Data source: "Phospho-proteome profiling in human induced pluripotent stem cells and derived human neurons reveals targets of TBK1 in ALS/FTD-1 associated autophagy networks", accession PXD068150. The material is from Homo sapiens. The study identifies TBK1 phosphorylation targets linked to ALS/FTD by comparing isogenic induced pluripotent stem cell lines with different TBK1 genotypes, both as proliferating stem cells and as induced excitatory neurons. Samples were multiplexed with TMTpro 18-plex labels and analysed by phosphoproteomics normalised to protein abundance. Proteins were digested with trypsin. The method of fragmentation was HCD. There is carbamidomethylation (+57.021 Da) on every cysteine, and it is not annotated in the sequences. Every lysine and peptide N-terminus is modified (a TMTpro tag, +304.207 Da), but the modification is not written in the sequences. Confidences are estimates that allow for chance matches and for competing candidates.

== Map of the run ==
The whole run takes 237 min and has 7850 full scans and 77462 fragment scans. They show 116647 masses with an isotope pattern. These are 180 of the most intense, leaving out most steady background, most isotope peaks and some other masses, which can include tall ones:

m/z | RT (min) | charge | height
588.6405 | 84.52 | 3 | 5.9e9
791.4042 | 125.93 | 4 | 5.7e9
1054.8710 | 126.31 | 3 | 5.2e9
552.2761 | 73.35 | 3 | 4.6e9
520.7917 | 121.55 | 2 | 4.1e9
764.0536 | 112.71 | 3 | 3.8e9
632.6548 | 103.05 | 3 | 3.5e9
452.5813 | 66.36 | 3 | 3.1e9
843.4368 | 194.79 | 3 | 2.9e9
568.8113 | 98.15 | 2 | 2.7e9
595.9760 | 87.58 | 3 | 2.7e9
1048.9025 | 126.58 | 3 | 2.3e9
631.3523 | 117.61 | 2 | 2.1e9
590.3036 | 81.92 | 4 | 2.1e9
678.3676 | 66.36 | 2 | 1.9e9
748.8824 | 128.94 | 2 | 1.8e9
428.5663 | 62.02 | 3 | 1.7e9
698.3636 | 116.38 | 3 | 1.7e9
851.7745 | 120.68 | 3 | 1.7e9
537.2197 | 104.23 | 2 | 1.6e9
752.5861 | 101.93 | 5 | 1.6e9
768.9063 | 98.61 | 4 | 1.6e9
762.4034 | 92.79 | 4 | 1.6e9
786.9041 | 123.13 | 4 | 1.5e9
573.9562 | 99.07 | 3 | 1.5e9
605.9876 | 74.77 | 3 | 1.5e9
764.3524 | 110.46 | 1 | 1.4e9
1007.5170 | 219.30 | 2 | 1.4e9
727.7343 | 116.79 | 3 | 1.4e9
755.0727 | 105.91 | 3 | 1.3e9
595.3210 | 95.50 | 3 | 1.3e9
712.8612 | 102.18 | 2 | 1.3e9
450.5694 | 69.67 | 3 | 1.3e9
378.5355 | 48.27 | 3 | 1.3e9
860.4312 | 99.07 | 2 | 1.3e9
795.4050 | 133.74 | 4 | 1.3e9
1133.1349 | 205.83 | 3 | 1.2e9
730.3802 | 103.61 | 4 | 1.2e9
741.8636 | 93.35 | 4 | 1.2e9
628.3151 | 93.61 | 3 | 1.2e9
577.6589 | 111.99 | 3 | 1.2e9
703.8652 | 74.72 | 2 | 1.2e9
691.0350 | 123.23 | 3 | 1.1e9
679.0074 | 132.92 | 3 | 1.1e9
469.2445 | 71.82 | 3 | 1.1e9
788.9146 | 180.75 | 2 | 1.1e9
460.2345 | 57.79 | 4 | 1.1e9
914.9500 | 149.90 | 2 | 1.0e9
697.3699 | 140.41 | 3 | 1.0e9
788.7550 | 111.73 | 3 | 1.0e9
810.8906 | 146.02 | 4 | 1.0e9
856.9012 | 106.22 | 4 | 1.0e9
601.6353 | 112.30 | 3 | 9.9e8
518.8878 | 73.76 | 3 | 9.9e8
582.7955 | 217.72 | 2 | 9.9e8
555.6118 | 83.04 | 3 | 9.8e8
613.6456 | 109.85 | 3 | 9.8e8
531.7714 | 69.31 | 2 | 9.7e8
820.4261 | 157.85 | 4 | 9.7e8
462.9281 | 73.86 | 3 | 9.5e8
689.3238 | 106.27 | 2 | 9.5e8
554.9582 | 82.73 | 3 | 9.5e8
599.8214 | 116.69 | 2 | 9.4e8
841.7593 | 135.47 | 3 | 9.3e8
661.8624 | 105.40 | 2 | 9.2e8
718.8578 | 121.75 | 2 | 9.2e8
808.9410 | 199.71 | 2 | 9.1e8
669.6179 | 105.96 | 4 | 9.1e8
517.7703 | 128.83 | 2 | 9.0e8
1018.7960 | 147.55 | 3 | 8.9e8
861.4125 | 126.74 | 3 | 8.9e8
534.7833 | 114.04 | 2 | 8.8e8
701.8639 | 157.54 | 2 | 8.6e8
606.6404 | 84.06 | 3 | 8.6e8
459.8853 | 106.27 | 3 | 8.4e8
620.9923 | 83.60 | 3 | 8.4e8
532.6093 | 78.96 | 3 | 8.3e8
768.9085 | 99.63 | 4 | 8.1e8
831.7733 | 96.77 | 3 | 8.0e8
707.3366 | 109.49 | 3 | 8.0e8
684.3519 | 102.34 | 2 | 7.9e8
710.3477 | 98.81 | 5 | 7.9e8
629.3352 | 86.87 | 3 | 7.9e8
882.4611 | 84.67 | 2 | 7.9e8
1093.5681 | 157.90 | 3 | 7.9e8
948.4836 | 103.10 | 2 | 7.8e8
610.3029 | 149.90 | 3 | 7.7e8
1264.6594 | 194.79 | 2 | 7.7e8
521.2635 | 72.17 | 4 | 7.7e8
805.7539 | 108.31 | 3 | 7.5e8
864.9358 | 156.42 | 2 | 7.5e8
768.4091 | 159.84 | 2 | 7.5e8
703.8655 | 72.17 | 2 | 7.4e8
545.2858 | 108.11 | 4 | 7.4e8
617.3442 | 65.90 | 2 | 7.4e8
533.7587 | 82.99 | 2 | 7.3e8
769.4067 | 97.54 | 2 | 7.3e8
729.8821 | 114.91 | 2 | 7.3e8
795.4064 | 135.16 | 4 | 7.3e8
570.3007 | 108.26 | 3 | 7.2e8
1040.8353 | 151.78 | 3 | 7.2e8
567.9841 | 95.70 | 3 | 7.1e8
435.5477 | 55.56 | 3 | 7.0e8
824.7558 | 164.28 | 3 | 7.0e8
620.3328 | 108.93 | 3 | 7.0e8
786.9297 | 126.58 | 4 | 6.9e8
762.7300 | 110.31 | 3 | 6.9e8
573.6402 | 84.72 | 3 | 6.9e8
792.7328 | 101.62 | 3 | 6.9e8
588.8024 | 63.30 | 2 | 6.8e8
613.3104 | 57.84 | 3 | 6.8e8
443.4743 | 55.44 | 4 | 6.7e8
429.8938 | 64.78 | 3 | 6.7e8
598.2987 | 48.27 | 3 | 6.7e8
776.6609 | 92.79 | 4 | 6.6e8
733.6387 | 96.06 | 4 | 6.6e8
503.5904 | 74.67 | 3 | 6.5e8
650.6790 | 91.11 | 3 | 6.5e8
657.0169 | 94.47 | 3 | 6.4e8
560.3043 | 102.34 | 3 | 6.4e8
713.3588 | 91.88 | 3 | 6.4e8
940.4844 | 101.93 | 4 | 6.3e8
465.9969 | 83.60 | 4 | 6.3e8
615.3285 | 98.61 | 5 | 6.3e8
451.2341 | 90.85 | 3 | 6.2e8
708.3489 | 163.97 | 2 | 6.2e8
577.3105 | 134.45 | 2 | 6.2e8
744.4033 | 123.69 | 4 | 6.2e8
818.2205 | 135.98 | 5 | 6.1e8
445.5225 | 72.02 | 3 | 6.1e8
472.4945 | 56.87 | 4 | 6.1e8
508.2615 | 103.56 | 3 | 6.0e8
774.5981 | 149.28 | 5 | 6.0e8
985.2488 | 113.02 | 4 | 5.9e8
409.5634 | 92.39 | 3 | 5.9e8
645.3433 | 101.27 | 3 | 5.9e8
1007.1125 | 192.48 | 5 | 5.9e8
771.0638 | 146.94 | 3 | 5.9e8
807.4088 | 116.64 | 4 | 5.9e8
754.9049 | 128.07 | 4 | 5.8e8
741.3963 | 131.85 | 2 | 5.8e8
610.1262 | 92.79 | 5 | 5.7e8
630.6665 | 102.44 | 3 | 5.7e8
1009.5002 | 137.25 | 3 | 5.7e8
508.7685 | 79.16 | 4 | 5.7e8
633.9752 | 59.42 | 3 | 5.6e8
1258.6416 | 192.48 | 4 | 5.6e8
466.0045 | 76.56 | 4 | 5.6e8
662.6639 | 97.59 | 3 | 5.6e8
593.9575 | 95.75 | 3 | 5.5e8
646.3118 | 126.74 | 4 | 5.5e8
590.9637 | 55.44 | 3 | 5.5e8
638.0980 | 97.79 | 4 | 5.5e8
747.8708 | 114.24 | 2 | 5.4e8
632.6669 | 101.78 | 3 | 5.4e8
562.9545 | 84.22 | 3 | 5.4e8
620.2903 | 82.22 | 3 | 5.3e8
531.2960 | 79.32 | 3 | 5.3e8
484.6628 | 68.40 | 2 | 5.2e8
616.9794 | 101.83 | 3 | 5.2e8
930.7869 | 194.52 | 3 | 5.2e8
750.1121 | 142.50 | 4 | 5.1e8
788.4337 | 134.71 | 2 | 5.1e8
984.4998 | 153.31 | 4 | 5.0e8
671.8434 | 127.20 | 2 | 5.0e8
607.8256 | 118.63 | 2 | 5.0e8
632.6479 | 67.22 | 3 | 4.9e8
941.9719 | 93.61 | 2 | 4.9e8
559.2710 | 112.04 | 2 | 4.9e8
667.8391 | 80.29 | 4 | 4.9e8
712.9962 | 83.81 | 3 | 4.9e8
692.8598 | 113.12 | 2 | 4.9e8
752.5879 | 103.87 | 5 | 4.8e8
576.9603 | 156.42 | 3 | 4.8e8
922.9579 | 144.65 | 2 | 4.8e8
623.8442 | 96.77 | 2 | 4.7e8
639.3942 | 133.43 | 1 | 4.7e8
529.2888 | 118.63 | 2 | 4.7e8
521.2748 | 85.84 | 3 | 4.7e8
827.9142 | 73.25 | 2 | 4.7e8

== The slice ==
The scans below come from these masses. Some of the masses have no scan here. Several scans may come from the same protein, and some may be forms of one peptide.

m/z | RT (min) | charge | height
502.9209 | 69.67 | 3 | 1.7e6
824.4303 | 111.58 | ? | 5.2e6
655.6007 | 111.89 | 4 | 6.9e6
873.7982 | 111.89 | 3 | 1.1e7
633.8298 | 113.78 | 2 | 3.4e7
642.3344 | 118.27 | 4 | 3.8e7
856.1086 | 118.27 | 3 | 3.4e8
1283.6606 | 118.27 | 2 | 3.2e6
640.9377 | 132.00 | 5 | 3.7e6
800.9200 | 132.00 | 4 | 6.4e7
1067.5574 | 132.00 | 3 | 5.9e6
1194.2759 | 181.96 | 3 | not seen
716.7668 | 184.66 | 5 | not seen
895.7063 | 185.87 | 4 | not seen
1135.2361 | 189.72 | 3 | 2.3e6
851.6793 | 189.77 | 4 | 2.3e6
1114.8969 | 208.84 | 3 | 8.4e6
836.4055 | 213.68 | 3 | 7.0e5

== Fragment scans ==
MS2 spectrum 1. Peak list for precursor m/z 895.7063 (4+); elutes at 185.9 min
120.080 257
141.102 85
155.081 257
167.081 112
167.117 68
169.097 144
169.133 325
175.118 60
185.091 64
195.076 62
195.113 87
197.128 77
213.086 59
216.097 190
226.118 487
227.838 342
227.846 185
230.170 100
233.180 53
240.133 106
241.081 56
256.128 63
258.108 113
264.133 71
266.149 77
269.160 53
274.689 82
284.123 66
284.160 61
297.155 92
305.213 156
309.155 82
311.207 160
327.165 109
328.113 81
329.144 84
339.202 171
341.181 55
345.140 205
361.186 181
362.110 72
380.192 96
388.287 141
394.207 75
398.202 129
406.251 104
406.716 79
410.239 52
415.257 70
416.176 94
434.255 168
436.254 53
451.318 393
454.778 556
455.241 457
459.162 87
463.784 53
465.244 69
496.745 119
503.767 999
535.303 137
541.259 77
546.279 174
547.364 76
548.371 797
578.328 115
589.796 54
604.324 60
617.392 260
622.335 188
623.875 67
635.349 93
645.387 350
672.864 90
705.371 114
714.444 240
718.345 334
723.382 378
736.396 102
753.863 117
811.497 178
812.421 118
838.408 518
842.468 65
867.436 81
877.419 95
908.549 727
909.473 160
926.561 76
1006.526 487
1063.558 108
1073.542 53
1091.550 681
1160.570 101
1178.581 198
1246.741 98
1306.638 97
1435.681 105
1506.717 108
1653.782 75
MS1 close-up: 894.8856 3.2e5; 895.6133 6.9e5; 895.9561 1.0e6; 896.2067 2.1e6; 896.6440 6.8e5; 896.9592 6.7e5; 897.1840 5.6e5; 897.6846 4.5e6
Putative peptide: ETSTNGPVSQEAFSVTGPAAPGALPPPS[+79.9663]PK
Estimated confidence: good
Source protein: Isoform 2 of E3 ubiquitin-protein ligase ZNF598 (ZNF598, Q86UK7-2)
Peak labels: 503.77: y6 2+; 548.37: y2; 908.55: y6-H3PO4; 454.78: y6-H3PO4 2+; 226.12: int(GPA); 1006.53: y6; 455.24: y5 2+; 451.32: y1; 723.38: b4; 169.13: int(PV-CO); 617.39: y3-H3PO4; 120.08: immonium F; 155.08: int(GP); 714.44: y4-H3PO4; 345.14: int(SQE); 216.10: int(TN); 622.34: b3; 811.50: y5-H3PO4; 339.20: int(PGAL); 434.26: b1; 909.47: y5; 305.21: whole tag; 169.10: int(PA); 535.30: b2; 398.20: y4-NH3 2+; 812.42: y4; 705.37: b4-H2O; 258.11: int(QE); 327.17: int(TGPA); 240.13: int(PAA); 406.25: y5-H3PO4 2+; 1160.57: b9-NH3; 1246.74: y10-H3PO4; 877.42: b6-NH3; 416.18: int(SQEA); 297.16: int(GPAA); 672.86: y10 2+; 459.16: int(PPPS[+79.9663]); 195.11: int(PP); 141.10: int(PA-CO); 329.14: int(QEA); 274.69: y2 2+; 406.72: y4 2+; 197.13: int(PV); 266.15: int(PVS-H2O); 541.26: int(PVSQE); 394.21: int(PAAPG); 362.11: int(PPS[+79.9663]); 465.24: int(PAAPGA); 167.12: int(PP-CO); 623.88: y10-H3PO4 2+; 256.13: int(TGP); 284.16: int(PVS); 604.32: b3-H2O; 341.18: int(GPVS); 436.25: int(PGALP); 1073.54: b8-NH3

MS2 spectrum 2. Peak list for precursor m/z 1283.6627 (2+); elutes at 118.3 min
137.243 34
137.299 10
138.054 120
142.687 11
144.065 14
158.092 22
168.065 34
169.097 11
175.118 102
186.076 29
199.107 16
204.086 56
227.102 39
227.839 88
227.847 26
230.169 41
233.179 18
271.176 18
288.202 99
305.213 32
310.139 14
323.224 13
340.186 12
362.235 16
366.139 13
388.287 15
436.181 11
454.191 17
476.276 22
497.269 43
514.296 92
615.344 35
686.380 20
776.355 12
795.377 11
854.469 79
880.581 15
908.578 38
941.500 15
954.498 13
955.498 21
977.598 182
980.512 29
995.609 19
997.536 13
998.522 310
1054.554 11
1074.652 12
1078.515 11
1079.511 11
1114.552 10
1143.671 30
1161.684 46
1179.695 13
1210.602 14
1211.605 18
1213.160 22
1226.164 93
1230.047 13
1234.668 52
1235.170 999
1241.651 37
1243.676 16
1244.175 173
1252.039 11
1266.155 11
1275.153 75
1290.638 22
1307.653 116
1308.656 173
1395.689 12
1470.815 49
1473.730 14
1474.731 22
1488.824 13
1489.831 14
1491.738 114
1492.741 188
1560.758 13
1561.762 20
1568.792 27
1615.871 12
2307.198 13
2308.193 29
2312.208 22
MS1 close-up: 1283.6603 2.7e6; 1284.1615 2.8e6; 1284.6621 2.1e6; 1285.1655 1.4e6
Putative peptide: GNKS[+79.9663]PSPPDGSPAATPEIR
Estimated confidence: good
Other candidates: GNKSPS[+79.9663]PPDGSPAATPEIR - speculative
Positional isomers that this scan does not fully resolve.
Source protein: Myc box-dependent-interacting protein 1 (BIN1, O00499)
Peak labels (top candidate): 998.52: y10; 1492.74: y15 isotope; 977.60: b4-H3PO4; 1308.66: y13 isotope; 1307.65: y13; 1491.74: y15; 175.12: y1; 288.20: y2; 514.30: y4; 854.47: y8; 1275.15: parent-NH3 2+; 1234.67: parent-H3PO4 2+; 1470.82: b9-H3PO4; 1161.68: b6-H3PO4; 497.27: y4-NH3; 908.58: b3; 1241.65: b6-H2O; 615.34: y5; 305.21: whole tag; 980.51: y10-H2O; 1568.79: b9; 1474.73: y15-H2O isotope; 1290.64: y13-NH3; 158.09: y1-NH3; 476.28: b2; 686.38: y6; 1561.76: y16-H3PO4 isotope; 271.18: y2-NH3; 1211.61: y12 isotope; 454.19: int(PPDGS); 362.24: b1; 941.50: y9; 880.58: a3; 1210.60: y12; 310.14: int(PPD); 1473.73: y15-H2O; 1560.76: y16-H3PO4; 1074.65: b5-H3PO4; 340.19: int(PEI)

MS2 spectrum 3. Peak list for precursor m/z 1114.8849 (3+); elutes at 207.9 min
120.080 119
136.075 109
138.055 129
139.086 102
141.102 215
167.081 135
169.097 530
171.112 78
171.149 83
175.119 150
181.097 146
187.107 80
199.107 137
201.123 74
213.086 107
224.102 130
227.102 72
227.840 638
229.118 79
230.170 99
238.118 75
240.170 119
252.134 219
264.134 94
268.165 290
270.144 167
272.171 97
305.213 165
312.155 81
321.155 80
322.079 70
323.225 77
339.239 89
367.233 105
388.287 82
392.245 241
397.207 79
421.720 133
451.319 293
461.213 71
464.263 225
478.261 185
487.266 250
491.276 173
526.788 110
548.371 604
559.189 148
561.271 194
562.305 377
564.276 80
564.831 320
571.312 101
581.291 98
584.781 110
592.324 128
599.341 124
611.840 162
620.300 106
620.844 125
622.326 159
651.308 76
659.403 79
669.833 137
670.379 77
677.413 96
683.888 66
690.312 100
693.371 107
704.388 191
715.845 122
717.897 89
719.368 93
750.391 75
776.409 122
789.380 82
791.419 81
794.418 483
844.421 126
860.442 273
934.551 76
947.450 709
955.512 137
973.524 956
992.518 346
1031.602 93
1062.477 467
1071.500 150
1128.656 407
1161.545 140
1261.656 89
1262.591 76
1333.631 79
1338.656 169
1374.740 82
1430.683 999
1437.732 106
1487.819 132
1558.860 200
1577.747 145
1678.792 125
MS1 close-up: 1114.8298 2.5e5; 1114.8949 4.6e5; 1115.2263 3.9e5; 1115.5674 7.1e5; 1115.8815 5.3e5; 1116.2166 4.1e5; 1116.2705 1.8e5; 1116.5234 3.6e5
Putative peptide: SPSQSS[+79.9663]LPAVVVETFPATVNGTVEGGSGAGR
Estimated confidence: good
Other candidates: SPSQS[+79.9663]SLPAVVVETFPATVNGTVEGGSGAGR - speculative
Positional isomers that this scan does not fully resolve.
Source protein: a variant or close relative of Myc box-dependent-interacting protein 1 (BIN1, O00499)
Peak labels (top candidate): 973.52: b7-H3PO4; 947.45: y11; 860.44: b6-H3PO4; 392.25: b1; 561.27: y7; 704.39: b4; 1338.66: b10; 305.21: whole tag; 1071.50: b7; 175.12: y1; 120.08: immonium F; 1437.73: b11; 690.31: y8; 789.38: y9; 791.42: b5

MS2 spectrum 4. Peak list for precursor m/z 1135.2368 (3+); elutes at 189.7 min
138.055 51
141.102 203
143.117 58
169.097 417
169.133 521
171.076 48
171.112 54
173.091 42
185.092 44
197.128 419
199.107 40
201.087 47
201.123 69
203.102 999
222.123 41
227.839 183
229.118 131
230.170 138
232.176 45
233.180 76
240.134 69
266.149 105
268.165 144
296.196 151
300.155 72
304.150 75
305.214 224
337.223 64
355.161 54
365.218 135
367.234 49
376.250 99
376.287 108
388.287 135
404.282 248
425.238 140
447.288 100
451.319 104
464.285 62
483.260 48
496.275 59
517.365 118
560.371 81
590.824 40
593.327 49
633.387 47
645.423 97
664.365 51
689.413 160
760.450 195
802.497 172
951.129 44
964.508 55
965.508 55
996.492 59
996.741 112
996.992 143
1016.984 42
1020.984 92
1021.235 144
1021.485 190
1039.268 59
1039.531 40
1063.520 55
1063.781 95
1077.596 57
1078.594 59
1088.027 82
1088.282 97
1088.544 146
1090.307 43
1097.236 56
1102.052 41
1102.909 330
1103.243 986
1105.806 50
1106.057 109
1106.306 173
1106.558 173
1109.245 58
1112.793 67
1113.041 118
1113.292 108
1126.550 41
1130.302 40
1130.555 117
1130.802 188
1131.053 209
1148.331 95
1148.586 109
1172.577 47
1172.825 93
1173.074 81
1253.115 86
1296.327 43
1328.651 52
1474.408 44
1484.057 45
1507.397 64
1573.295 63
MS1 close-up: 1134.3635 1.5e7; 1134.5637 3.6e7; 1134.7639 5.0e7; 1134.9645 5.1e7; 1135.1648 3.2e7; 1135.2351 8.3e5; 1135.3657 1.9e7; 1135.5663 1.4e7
Putative peptide: AAIELPS[+79.9663]LEVLSDQEEDREQCGVK
Estimated confidence: good
Source protein: Eukaryotic translation initiation factor 2-alpha kinase 1 (EIF2AK1, Q9BQI3)
Peak labels: 305.21: whole tag; 802.50: b5; 689.41: b4; 1113.04: y16 2+; 451.32: y1; 447.29: b2; 376.25: b1; 560.37: b3; 590.82: y7 2+

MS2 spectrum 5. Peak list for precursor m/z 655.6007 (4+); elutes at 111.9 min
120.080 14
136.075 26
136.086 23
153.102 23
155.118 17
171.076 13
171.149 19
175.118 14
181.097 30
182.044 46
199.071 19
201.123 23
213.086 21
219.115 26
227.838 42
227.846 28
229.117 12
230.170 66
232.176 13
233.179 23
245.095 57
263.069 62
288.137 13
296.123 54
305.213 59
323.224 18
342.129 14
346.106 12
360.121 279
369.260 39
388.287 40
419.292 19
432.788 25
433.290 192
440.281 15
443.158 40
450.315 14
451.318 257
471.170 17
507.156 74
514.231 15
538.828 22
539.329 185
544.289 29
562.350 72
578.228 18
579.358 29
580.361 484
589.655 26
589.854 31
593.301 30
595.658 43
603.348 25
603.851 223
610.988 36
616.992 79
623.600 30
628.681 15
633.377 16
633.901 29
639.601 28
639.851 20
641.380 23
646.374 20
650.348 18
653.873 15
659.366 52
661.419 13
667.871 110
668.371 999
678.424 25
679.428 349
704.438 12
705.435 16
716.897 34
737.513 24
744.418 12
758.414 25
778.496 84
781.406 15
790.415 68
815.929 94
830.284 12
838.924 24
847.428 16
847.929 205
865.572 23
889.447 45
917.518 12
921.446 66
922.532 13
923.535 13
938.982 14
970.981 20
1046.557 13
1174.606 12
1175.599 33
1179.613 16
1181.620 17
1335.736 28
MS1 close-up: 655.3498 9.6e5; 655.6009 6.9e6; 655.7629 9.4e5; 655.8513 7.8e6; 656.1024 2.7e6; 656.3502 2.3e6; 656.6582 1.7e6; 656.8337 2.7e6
Putative peptide: KQPDEEPM[+15.9949]DM[+15.9949]VVEK
Estimated confidence: firm
Source protein: Protein O-GlcNAcase (OGA, O60502)
Peak labels: 668.37: b6 2+; 580.36: y2; 679.43: y3; 360.12: int(PM[+15.9949]D); 451.32: y1; 603.85: b5 2+; 847.93: b9 2+; 433.29: b2 2+; 539.33: b4 2+; 778.50: y4; 507.16: int(PM[+15.9949]DM[+15.9949]); 562.35: y2-H2O; 790.42: b8 2+; 921.45: b10 2+; 263.07: int(M[+15.9949]D); 305.21: whole tag; 245.10: int(PM[+15.9949]); 659.37: b6-H2O 2+; 369.26: b1 2+; 716.90: b7 2+; 639.60: parent-CH4SO 4+; 1335.74: b6; 737.51: b1; 838.92: b9-H2O 2+; 201.12: int(VE-CO); 865.57: b2; 213.09: int(PD); 639.85: parent-CH4SO 4+ isotope; 970.98: b11 2+; 471.17: int(PDEE); 781.41: b8-H2O 2+; 342.13: int(PDE); 661.42: y3-H2O; 229.12: int(VE)

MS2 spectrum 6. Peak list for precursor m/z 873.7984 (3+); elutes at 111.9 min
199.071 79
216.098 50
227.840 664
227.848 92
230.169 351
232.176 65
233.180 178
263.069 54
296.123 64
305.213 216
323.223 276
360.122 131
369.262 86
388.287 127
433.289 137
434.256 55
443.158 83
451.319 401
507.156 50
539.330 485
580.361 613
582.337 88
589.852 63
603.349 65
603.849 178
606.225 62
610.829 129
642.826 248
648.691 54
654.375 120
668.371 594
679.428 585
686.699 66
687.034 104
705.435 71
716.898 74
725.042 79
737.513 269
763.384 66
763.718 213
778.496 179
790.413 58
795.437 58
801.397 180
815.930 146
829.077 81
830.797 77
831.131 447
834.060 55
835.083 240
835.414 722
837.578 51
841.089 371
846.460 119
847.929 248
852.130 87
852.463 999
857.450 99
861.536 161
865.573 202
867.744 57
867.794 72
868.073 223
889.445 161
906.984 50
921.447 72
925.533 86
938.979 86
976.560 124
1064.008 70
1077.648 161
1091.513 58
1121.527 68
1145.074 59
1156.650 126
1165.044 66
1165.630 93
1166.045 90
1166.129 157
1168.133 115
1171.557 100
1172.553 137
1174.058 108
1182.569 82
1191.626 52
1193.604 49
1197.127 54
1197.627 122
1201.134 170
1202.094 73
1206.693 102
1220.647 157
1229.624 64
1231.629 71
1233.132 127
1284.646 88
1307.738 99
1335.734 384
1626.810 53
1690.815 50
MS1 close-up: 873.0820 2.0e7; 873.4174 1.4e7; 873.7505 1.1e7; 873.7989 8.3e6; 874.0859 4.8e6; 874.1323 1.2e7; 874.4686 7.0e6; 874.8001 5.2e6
Same neutral mass as scan 5, at another charge and at about the same time. Shared peaks include that scan's b7 2+, b8 2+, b9 2+, b10 2+, y1, y2, y3 and y4.
Putative peptide: KQPDEEPM[+15.9949]DM[+15.9949]VVEK
Estimated confidence: firm
Source protein: Protein O-GlcNAcase (OGA, O60502)
Peak labels: 852.46: parent-CH4SO 3+; 580.36: y2; 668.37: b6 2+; 679.43: y3; 539.33: b4 2+; 451.32: y1; 1335.73: b6; 737.51: b1; 642.83: y8 2+; 847.93: b9 2+; 305.21: whole tag; 865.57: b2; 778.50: y4; 603.85: b5 2+; 861.54: y5-CH4SO; 1077.65: b4; 1220.65: y8-CH4SO; 433.29: b2 2+; 360.12: int(PM[+15.9949]D); 610.83: y8-CH4SO 2+; 976.56: y6-CH4SO; 1206.69: b5; 1307.74: a6; 1284.65: y8; 369.26: b1 2+; 925.53: y5; 716.90: b7 2+; 921.45: b10 2+; 867.79: parent-H2O 3+; 606.23: int(PM[+15.9949]DM[+15.9949]V); 790.41: b8 2+; 837.58: a2; 1690.82: y12-CH4SO; 507.16: int(PM[+15.9949]DM[+15.9949])

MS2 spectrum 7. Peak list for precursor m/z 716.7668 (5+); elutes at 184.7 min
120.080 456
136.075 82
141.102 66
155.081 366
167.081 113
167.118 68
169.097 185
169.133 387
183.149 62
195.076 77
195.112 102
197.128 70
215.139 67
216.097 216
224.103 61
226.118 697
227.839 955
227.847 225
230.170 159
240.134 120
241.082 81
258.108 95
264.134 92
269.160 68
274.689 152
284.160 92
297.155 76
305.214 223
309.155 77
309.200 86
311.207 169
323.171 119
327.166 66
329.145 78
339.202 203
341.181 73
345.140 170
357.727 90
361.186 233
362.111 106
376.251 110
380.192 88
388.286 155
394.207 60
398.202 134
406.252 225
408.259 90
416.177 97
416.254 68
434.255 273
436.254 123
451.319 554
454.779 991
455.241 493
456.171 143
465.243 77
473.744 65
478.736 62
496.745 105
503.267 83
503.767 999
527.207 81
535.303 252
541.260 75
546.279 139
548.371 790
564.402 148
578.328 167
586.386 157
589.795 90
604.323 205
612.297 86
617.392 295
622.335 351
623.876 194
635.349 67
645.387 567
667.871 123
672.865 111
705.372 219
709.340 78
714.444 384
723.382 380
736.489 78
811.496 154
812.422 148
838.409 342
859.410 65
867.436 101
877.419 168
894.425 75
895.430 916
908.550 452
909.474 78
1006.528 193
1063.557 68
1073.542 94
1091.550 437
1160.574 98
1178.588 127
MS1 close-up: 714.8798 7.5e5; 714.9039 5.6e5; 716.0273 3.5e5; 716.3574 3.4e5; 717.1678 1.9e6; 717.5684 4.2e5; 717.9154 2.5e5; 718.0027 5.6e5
The same neutral mass as scan 1, in a different charge state. Recurring here: that scan's y2, y2 2+, y4, y5, y5 2+, y6, y6 2+ and y10 2+.
Putative peptide: ETSTNGPVSQEAFSVTGPAAPGALPPPS[+79.9663]PK
Estimated confidence: good
Source protein: Isoform 2 of E3 ubiquitin-protein ligase ZNF598 (ZNF598, Q86UK7-2)
Peak labels: 503.77: y6 2+; 454.78: y6-H3PO4 2+; 548.37: y2; 226.12: int(GPA); 451.32: y1; 455.24: y5 2+; 120.08: immonium F; 908.55: y6-H3PO4; 169.13: int(PV-CO); 714.44: y4-H3PO4; 723.38: b4; 155.08: int(GP); 622.34: b3; 617.39: y3-H3PO4; 434.26: b1; 535.30: b2; 406.25: y5-H3PO4 2+; 305.21: whole tag; 705.37: b4-H2O; 216.10: int(TN); 604.32: b3-H2O; 339.20: int(PGAL); 623.88: y10-H3PO4 2+; 1006.53: y6; 169.10: int(PA); 345.14: int(SQE); 877.42: b6-NH3; 811.50: y5-H3PO4; 274.69: y2 2+; 812.42: y4; 398.20: y4-NH3 2+; 436.25: int(PGALP); 240.13: int(PAA); 672.87: y10 2+; 362.11: int(PPS[+79.9663]); 195.11: int(PP); 1160.57: b9-NH3; 416.18: int(SQEA); 258.11: int(QE); 1073.54: b8-NH3; 284.16: int(PVS); 357.73: y4-H3PO4 2+; 309.20: y3-H3PO4 2+; 612.30: int(PVSQEA); 329.15: int(QEA); 909.47: y5; 465.24: int(PAAPGA); 297.16: int(GPAA); 541.26: int(PVSQE); 341.18: int(GPVS); 197.13: int(PV); 167.12: int(PP-CO); 141.10: int(PA-CO); 327.17: int(TGPA); 394.21: int(PAAPG)

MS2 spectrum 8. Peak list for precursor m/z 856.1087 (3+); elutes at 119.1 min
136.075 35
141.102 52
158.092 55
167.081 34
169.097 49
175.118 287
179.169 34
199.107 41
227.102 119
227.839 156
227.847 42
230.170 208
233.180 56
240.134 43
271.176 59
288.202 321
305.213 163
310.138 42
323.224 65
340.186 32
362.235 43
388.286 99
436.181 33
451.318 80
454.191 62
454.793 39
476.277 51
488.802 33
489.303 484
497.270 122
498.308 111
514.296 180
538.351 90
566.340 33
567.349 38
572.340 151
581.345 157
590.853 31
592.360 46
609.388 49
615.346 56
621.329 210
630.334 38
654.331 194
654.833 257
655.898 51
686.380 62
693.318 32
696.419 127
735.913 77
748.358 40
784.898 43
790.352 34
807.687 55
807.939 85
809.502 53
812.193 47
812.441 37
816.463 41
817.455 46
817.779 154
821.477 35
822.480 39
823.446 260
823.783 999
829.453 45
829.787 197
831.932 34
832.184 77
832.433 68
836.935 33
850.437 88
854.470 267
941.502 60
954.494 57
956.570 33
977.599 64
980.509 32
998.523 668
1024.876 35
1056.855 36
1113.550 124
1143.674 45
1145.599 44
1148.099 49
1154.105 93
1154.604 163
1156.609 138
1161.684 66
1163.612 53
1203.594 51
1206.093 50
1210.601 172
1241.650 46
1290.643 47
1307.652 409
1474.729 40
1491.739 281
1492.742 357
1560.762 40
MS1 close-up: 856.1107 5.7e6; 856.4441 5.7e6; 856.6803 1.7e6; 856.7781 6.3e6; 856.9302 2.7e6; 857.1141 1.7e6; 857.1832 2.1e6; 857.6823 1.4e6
Same neutral mass as scan 2, at another charge. Shared peaks include that scan's y5, y6, y8, y9, y10, y12, y13 and y15.
Putative peptide: GNKS[+79.9663]PSPPDGSPAATPEIR
Estimated confidence: firm
Source protein: Myc box-dependent-interacting protein 1 (BIN1, O00499)
Peak labels: 998.52: y10; 489.30: b4-H3PO4 2+; 1307.65: y13; 1492.74: y15 isotope; 288.20: y2; 175.12: y1; 1491.74: y15; 854.47: y8; 823.45: parent-H3PO4 3+; 654.83: y13 2+ isotope; 621.33: b6-H2O 2+; 654.33: y13 2+; 514.30: y4; 1210.60: y12; 305.21: whole tag; 581.35: b6-H3PO4 2+; 1113.55: y11; 497.27: y4-NH3; 227.10: int(PE); 850.44: parent-NH3 3+; 807.94: b11-H3PO4 2+; 735.91: b9-H3PO4 2+; 1161.68: b6-H3PO4; 977.60: b4-H3PO4; 686.38: y6; 454.19: int(PPDGS); 941.50: y9; 271.18: y2-NH3; 615.35: y5; 158.09: y1-NH3; 141.10: int(PA-CO); 476.28: b2; 169.10: int(PA); 1241.65: b6-H2O; 240.13: int(PAA); 784.90: b9 2+; 362.24: b1; 310.14: int(PPD); 199.11: int(TP); 1560.76: y16-H3PO4; 454.79: b3 2+; 630.33: b6 2+; 340.19: int(PEI); 980.51: y10-H2O

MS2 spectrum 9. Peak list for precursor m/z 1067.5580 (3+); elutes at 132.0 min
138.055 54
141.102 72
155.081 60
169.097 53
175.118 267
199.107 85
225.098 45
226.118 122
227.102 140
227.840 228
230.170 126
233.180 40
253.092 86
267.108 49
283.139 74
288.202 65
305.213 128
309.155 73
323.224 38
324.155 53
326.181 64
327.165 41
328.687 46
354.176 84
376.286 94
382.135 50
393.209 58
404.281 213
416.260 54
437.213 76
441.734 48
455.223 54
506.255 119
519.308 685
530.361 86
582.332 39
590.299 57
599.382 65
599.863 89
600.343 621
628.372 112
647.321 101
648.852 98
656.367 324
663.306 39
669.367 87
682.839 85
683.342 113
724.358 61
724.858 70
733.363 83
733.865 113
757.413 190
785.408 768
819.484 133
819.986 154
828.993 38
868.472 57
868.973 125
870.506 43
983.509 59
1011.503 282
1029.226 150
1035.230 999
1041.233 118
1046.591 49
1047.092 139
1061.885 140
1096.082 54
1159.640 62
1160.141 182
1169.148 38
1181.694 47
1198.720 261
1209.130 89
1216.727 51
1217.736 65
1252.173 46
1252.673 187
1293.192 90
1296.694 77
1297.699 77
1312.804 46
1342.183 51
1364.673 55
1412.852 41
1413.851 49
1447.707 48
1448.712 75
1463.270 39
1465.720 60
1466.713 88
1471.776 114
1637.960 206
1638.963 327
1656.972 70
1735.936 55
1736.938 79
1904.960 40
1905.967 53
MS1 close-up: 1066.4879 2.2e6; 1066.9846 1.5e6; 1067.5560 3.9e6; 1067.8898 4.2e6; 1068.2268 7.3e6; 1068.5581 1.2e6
Putative peptide: VN[+0.9840]HEPEPAGGATPGATLPKS[+79.9663]PSQLR
Estimated confidence: good
Source protein: Myc box-dependent-interacting protein 1 (BIN1, O00499)
Peak labels: 785.41: b4; 519.31: b2; 600.34: y5; 1638.96: y13-H3PO4 isotope; 656.37: b3; 1011.50: b6; 175.12: y1; 1198.72: y8-H3PO4; 404.28: b1; 1637.96: y13-H3PO4; 757.41: a4; 819.99: y13-H3PO4 2+ isotope; 227.10: int(EP); 1061.89: parent-NH3 3+; 819.48: y13-H3PO4 2+; 305.21: whole tag; 226.12: int(PAG); 506.26: b6 2+; 733.87: b12 2+ isotope; 683.34: b11 2+ isotope; 628.37: a3; 647.32: b10 2+; 648.85: y8 2+; 376.29: a1; 599.86: y8-H3PO4 2+; 1466.71: b12 isotope; 669.37: y6-H3PO4; 253.09: int(N[+0.9840]H); 530.36: int(PK); 199.11: int(TP); 682.84: b11 2+; 354.18: int(PAGGA); 733.36: b12 2+; 1736.94: y13 isotope; 1297.70: y8 isotope; 1296.69: y8; 1448.71: b12-H2O isotope; 283.14: int(PAGG); 141.10: int(PA-CO); 724.86: b12-H2O 2+ isotope; 288.20: y2; 1159.64: y21-H3PO4 2+; 724.36: b12-H2O 2+; 1465.72: b12; 155.08: int(PG); 983.51: a6; 393.21: b4 2+; 590.30: b8 2+; 868.47: y13 2+; 1735.94: y13; 1364.67: b11; 416.26: y3; 455.22: int(PAGGAT); 169.10: int(PA); 324.16: int(PEP); 1905.97: b17 isotope; 382.14: int(N[+0.9840]HE); 1046.59: y19-H3PO4 2+; 267.11: int(HE); 1413.85: y10-H3PO4 isotope; 1447.71: b12-H2O; 441.73: b5 2+; 1252.17: b20-H3PO4 2+; 328.69: b3 2+; 225.10: int(N[+0.9840]H-CO); 1412.85: y10-H3PO4; 327.17: int(GATP); 1904.96: b17; 582.33: y5-H2O

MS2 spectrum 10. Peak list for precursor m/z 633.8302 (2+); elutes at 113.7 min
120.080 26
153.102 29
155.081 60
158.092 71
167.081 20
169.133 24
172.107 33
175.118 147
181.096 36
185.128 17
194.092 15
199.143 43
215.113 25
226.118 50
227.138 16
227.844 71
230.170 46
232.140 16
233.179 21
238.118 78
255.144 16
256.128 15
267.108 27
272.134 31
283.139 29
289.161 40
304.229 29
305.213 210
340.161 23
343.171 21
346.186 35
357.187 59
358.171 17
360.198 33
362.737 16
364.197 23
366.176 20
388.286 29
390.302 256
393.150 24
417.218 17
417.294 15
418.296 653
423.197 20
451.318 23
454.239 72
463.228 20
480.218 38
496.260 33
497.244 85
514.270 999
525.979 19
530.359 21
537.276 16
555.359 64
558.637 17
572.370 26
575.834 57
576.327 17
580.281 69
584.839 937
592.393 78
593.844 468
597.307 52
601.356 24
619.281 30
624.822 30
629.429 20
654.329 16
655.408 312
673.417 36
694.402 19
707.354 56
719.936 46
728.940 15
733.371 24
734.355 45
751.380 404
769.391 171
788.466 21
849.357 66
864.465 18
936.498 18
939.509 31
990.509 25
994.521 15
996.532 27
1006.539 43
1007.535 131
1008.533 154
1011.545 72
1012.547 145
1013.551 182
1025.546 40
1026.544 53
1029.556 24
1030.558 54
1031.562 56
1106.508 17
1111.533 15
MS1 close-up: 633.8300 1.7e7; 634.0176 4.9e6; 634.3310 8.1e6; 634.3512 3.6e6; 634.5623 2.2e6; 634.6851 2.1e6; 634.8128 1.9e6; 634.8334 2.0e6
Putative peptide: IPGT[+79.9663]PGAGGR
Estimated confidence: firm
Source protein: Transcription initiation factor TFIID subunit 12 (TAF12, Q16514)
Peak labels: 514.27: y6; 584.84: parent-H3PO4 2+; 418.30: b1; 751.38: y9-H3PO4; 655.41: b4-H3PO4; 390.30: a1; 305.21: whole tag; 175.12: y1; 497.24: y6-NH3; 158.09: y1-NH3; 849.36: y9; 155.08: int(PG); 597.31: y7-H3PO4; 226.12: int(PGA); 289.16: y3; 360.20: y4; 272.13: y3-NH3; 624.82: parent-H2O 2+; 283.14: int(PGAG); 572.37: b3; 215.11: y2-NH3; 340.16: int(PGAGG); 343.17: y4-NH3; 417.22: y5; 232.14: y2; 654.33: y8-H3PO4

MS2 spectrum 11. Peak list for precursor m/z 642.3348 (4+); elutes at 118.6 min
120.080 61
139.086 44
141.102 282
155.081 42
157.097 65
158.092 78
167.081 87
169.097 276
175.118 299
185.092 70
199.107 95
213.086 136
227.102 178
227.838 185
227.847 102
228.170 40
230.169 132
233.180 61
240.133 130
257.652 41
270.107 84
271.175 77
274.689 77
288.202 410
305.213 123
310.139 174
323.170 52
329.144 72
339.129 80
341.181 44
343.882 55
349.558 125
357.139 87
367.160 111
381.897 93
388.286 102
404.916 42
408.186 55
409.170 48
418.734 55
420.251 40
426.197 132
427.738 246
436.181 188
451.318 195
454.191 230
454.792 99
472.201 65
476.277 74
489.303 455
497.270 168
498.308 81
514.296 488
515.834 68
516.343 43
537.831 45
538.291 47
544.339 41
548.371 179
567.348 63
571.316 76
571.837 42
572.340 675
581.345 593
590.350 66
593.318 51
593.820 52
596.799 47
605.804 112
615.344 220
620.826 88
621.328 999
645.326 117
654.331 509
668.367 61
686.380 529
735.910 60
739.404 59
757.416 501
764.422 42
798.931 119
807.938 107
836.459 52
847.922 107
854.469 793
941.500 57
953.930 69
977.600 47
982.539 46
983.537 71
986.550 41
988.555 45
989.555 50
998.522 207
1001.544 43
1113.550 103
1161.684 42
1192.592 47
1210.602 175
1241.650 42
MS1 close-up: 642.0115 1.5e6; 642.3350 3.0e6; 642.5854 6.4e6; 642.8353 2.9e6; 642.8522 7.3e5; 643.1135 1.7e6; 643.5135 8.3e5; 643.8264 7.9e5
The same neutral mass as scan 2, at another charge and at about the same time. Shared peaks include scan 2's y2, y4, y5, y6, y8, y9, y10 and y12.
Putative peptide: GNKS[+79.9663]PSPPDGSPAATPEIR
Estimated confidence: firm
Source protein: Myc box-dependent-interacting protein 1 (BIN1, O00499)
Peak labels: 621.33: b6-H2O 2+; 854.47: y8; 581.35: b6-H3PO4 2+; 686.38: y6; 654.33: y13 2+; 757.42: y7; 514.30: y4; 489.30: b4-H3PO4 2+; 288.20: y2; 175.12: y1; 141.10: int(PA-CO); 169.10: int(PA); 427.74: y8 2+; 454.19: int(PPDGS); 615.34: y5; 998.52: y10; 227.10: int(PE); 1210.60: y12; 310.14: int(PPD); 497.27: y4-NH3; 213.09: int(PD); 240.13: int(PAA); 305.21: whole tag; 645.33: y13-H2O 2+; 605.80: y12 2+; 367.16: int(PPDG); 807.94: b11-H3PO4 2+; 847.92: b11-H2O 2+; 1113.55: y11; 454.79: b3 2+; 199.11: int(TP); 357.14: int(PDGS); 167.08: int(PS-H2O); 270.11: int(PDG); 158.09: y1-NH3; 271.18: y2-NH3; 476.28: b2; 185.09: int(PS); 157.10: int(PS-CO); 668.37: y6-H2O; 735.91: b9-H3PO4 2+; 739.40: y7-H2O; 941.50: y9; 418.73: y8-H2O 2+; 836.46: y8-H2O; 1192.59: y12-H2O; 538.29: b4 2+; 596.80: y12-H2O 2+; 977.60: b4-H3PO4; 537.83: b5-H3PO4 2+; 341.18: int(PAAT); 764.42: b10-H3PO4 2+; 1241.65: b6-H2O; 1161.68: b6-H3PO4; 257.65: y4 2+

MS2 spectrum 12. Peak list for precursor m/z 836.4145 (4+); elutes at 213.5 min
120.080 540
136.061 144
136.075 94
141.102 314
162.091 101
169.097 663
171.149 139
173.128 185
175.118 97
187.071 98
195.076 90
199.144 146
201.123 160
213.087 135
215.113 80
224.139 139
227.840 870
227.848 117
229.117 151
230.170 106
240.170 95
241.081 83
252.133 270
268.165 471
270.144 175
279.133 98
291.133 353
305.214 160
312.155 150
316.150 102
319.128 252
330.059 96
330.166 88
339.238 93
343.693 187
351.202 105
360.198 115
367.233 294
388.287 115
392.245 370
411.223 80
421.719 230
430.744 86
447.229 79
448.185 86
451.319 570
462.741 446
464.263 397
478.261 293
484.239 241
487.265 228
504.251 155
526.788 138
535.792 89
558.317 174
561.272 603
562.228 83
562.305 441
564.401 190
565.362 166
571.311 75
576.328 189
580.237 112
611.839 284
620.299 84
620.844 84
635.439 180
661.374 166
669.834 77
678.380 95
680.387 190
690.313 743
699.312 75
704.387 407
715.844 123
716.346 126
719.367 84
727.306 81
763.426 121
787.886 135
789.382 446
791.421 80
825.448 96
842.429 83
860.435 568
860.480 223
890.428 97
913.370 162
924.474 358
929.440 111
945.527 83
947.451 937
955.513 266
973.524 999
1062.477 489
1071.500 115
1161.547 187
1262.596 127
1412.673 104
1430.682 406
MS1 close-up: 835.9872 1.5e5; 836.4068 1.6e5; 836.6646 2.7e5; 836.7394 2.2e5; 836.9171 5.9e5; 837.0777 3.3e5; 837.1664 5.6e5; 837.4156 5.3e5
The same neutral mass as scan 3, in a different charge state, but 6 min later. The peaks in common include that scan's b4, b5, b7, y1, y7, y8, y9 and y11.
Putative peptide: SPSQSS[+79.9663]LPAVVVETFPATVNGTVEGGSGAGR
Estimated confidence: fair
Other candidates: SPSQS[+79.9663]SLPAVVVETFPATVNGTVEGGSGAGR - speculative
Positional isomers that this scan does not fully resolve.
Source protein: a variant or close relative of Myc box-dependent-interacting protein 1 (BIN1, O00499)
Peak labels (top candidate): 973.52: b7-H3PO4; 947.45: y11; 690.31: y8; 561.27: y7; 860.44: b6-H3PO4; 120.08: immonium F; 268.17: int(PAV); 789.38: y9; 704.39: b4; 392.25: b1; 367.23: int(PAVV); 252.13: int(PAT-H2O); 576.33: b3; 270.14: int(PAT); 558.32: b3-H2O; 305.21: whole tag; 504.25: y6; 312.16: int(VET-H2O); 763.43: a5; 360.20: y4; 1071.50: b7; 929.44: y11-H2O; 1412.67: y16-NH3; 890.43: y10; 175.12: y1; 330.17: int(VET); 791.42: b5; 215.11: y2-NH3; 447.23: y5

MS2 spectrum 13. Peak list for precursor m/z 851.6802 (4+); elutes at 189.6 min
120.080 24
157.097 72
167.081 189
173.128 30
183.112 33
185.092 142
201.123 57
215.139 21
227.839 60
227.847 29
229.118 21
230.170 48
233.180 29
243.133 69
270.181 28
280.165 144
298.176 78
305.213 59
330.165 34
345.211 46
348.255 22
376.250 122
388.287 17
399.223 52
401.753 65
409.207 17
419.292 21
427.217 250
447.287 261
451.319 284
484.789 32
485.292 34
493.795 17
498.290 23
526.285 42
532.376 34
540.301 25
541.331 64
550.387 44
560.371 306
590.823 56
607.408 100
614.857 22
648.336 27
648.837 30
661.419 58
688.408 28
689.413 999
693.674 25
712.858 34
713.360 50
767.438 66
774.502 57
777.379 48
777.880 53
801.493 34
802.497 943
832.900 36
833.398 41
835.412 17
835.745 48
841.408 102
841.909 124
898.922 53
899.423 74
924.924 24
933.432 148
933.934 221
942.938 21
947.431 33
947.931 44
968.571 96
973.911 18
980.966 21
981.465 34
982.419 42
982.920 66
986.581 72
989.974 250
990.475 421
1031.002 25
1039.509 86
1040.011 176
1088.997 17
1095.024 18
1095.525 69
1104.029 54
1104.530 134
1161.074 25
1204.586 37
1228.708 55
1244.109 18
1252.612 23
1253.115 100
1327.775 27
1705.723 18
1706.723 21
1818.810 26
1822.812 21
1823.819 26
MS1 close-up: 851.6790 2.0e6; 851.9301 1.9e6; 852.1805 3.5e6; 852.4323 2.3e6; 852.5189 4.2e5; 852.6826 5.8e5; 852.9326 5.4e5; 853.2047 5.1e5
The same neutral mass as scan 4, in a different charge state and at about the same time. A modification may sit on another residue here, which would move the fragments between the two sites. Recurring here: that scan's b1, b2, b3, b4, b5, y1 and y7 2+.
Putative peptide: AAIELPSLEVLS[+79.9663]DQEEDREQCGVK
Estimated confidence: firm
Source protein: Eukaryotic translation initiation factor 2-alpha kinase 1 (EIF2AK1, Q9BQI3)
Peak labels: 689.41: b4; 802.50: b5; 990.48: y14-H3PO4 2+ isotope; 560.37: b3; 451.32: y1; 447.29: b2; 427.22: int(ELPS); 989.97: y14-H3PO4 2+; 933.93: y13-H3PO4 2+ isotope; 167.08: int(PS-H2O); 1040.01: y15-H3PO4 2+ isotope; 933.43: y13-H3PO4 2+; 280.17: int(LPS-H2O); 185.09: int(PS); 1104.53: y16-H3PO4 2+ isotope; 841.91: y11 2+ isotope; 376.25: b1; 841.41: y11 2+; 607.41: y3; 968.57: b7-H2O; 1039.51: y15-H3PO4 2+; 298.18: int(LPS); 899.42: y12 2+ isotope; 986.58: b7; 157.10: int(GV); 243.13: int(IE); 982.92: y13 2+ isotope; 767.44: y4; 305.21: whole tag; 661.42: a4; 201.12: int(SL); 774.50: a5; 590.82: y7 2+; 1228.71: b9; 1104.03: y16-H3PO4 2+; 777.88: y10 2+ isotope; 898.92: y12 2+; 713.36: y9 2+ isotope; 777.38: y10 2+; 550.39: y2; 526.29: int(PSLEV); 982.42: y13 2+; 833.40: y11-NH3 2+ isotope; 832.90: y11-NH3 2+; 712.86: y9 2+; 532.38: a3; 330.17: int(SLE); 183.11: int(SL-H2O); 648.84: y8 2+ isotope; 173.13: int(SL-CO); 648.34: y8 2+; 1327.78: b10; 1252.61: y19-H3PO4 2+; 348.26: a1; 229.12: int(EV); 215.14: int(IE-CO); 419.29: a2; 973.91: y13-NH3 2+

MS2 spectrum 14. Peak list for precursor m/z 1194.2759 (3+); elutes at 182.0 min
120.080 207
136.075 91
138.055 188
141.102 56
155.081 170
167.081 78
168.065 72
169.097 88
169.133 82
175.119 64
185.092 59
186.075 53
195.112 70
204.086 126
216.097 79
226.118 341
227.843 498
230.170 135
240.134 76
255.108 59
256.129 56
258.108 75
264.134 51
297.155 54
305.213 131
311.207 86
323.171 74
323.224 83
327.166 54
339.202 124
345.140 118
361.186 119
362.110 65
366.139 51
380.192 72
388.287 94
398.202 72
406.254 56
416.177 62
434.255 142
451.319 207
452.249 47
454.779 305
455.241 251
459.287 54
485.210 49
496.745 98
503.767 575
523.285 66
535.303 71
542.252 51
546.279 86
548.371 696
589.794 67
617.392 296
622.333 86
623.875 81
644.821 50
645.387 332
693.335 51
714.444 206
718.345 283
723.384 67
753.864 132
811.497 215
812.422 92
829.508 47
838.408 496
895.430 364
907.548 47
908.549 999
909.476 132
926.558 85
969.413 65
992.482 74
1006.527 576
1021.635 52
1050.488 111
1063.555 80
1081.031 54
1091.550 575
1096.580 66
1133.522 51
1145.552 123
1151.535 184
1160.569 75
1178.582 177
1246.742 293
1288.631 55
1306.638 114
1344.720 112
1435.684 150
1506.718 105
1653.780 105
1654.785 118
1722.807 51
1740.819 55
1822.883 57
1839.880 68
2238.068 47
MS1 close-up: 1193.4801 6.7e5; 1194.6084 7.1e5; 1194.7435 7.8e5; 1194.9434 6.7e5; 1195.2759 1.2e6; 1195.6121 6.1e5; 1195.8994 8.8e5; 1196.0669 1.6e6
Against scan 7, this peptide measures about 1.01 Da heavier. Recurring here: that scan's b4, y1, y2, y4, y5, y5 2+, y6 and y6 2+.
Putative peptide: ETSTN[+0.9840]GPVSQEAFSVTGPAAPGALPPPS[+79.9663]PK
Estimated confidence: good
Source protein: Isoform 2 of E3 ubiquitin-protein ligase ZNF598 (ZNF598, Q86UK7-2)
Peak labels: 908.55: y6-H3PO4; 548.37: y2; 1006.53: y6; 503.77: y6 2+; 1091.55: b8; 838.41: b5; 895.43: b6; 226.12: int(GPA); 454.78: y6-H3PO4 2+; 617.39: y3-H3PO4; 1246.74: y10-H3PO4; 455.24: y5 2+; 811.50: y5-H3PO4; 120.08: immonium F; 451.32: y1; 714.44: y4-H3PO4; 1178.58: b9; 155.08: int(GP); 1435.68: b11; 434.26: b1; 909.48: y5; 305.21: whole tag; 339.20: int(PGAL); 1654.79: b13 isotope; 345.14: int(SQE); 1306.64: b10; 1344.72: y10; 1506.72: b12; 1653.78: b13; 812.42: y4; 169.10: int(PA); 622.33: b3; 623.88: y10-H3PO4 2+; 1063.56: a8; 216.10: int(SQ); 240.13: int(PAA); 258.11: int(QE); 1160.57: b9-H2O; 992.48: b7; 398.20: y4-NH3 2+; 535.30: b2; 195.11: int(PP); 1839.88: b15; 723.38: b4; 362.11: int(PPS[+79.9663]); 416.18: int(SQEA); 256.13: int(TGP); 141.10: int(PA-CO); 406.25: y5-H3PO4 2+; 1288.63: b10-H2O; 1740.82: b14; 327.17: int(TGPA); 297.16: int(GPAA); 1021.64: y7-H3PO4; 1722.81: b14-H2O

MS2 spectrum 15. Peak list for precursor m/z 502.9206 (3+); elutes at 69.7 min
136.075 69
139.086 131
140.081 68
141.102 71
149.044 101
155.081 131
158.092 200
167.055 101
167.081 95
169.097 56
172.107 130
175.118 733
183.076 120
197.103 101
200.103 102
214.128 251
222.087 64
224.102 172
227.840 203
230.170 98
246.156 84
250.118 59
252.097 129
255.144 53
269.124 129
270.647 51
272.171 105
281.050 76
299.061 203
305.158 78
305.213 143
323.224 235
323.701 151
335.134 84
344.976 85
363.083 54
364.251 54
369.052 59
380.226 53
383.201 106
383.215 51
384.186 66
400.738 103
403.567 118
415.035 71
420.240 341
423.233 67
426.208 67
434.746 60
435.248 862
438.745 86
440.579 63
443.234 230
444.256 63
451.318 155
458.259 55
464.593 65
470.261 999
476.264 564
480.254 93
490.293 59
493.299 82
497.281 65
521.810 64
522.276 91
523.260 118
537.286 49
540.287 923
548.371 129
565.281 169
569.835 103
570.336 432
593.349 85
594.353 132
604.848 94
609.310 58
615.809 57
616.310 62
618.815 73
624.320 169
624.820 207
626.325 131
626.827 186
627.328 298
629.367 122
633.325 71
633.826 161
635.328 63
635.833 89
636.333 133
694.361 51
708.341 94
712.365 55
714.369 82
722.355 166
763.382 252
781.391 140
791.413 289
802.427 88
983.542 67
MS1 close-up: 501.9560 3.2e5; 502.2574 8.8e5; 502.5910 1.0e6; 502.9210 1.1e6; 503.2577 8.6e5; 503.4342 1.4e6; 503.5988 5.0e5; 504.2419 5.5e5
Putative peptide: GAGRPGS[+79.9663]PPGGGR
Estimated confidence: firm
Source protein: Cytochrome P450 27C1 (CYP27C1, Q4G0S4)
Peak labels: 470.26: parent-H3PO4 3+; 540.29: y6; 435.25: b7-H3PO4 2+; 175.12: y1; 763.38: y9-H3PO4; 214.13: y2-H2O; 443.23: y5; 158.09: y1-NH3; 323.70: b4 2+; 305.21: whole tag; 269.12: int(PGGG); 629.37: b4-NH3; 523.26: y6-NH3; 400.74: b6 2+; 305.16: y7-H3PO4 2+; 426.21: y5-NH3; 490.29: b3; 609.31: y7-H3PO4; 270.65: y6 2+

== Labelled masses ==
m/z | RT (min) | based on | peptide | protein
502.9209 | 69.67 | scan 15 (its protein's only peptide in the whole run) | GAGRPGS[+79.9663]PPGGGR | CYP27C1 (rests on one peptide)
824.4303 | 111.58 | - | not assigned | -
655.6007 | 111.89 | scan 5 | KQPDEEPM[+15.9949]DM[+15.9949]VVEK | OGA
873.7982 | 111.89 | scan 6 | KQPDEEPM[+15.9949]DM[+15.9949]VVEK | OGA
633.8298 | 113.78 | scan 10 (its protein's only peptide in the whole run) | IPGT[+79.9663]PGAGGR | TAF12 (rests on one peptide)
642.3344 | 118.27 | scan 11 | GNKS[+79.9663]PSPPDGSPAATPEIR | BIN1
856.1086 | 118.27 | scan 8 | GNKS[+79.9663]PSPPDGSPAATPEIR | BIN1
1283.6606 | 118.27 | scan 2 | GNKS[+79.9663]PSPPDGSPAATPEIR (site uncertain) | BIN1
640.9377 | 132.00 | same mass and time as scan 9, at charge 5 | VN[+0.9840]HEPEPAGGATPGATLPKS[+79.9663]PSQLR | BIN1
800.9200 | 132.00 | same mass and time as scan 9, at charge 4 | VN[+0.9840]HEPEPAGGATPGATLPKS[+79.9663]PSQLR | BIN1
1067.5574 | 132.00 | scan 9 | VN[+0.9840]HEPEPAGGATPGATLPKS[+79.9663]PSQLR | BIN1
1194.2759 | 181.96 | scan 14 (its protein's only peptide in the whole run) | ETSTN[+0.9840]GPVSQEAFSVTGPAAPGALPPPS[+79.9663]PK | ZNF598 (rests on one peptide)
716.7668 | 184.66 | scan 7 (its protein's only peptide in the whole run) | ETSTNGPVSQEAFSVTGPAAPGALPPPS[+79.9663]PK | ZNF598 (rests on one peptide)
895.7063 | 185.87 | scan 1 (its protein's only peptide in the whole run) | ETSTNGPVSQEAFSVTGPAAPGALPPPS[+79.9663]PK | ZNF598 (rests on one peptide)
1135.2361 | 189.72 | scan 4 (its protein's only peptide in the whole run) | AAIELPS[+79.9663]LEVLSDQEEDREQCGVK | EIF2AK1 (rests on one peptide)
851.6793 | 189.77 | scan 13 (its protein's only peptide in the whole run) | AAIELPSLEVLS[+79.9663]DQEEDREQCGVK | EIF2AK1 (rests on one peptide)
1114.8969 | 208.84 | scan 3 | SPSQSS[+79.9663]LPAVVVETFPATVNGTVEGGSGAGR (site uncertain) | a variant or close relative of BIN1
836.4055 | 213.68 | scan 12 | SPSQSS[+79.9663]LPAVVVETFPATVNGTVEGGSGAGR (site uncertain) | a variant or close relative of BIN1

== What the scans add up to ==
- Scans 2, 3, 8, 9, 11 and 12: 3 peptides of Myc box-dependent-interacting protein 1 (BIN1, O00499) or of its close relatives.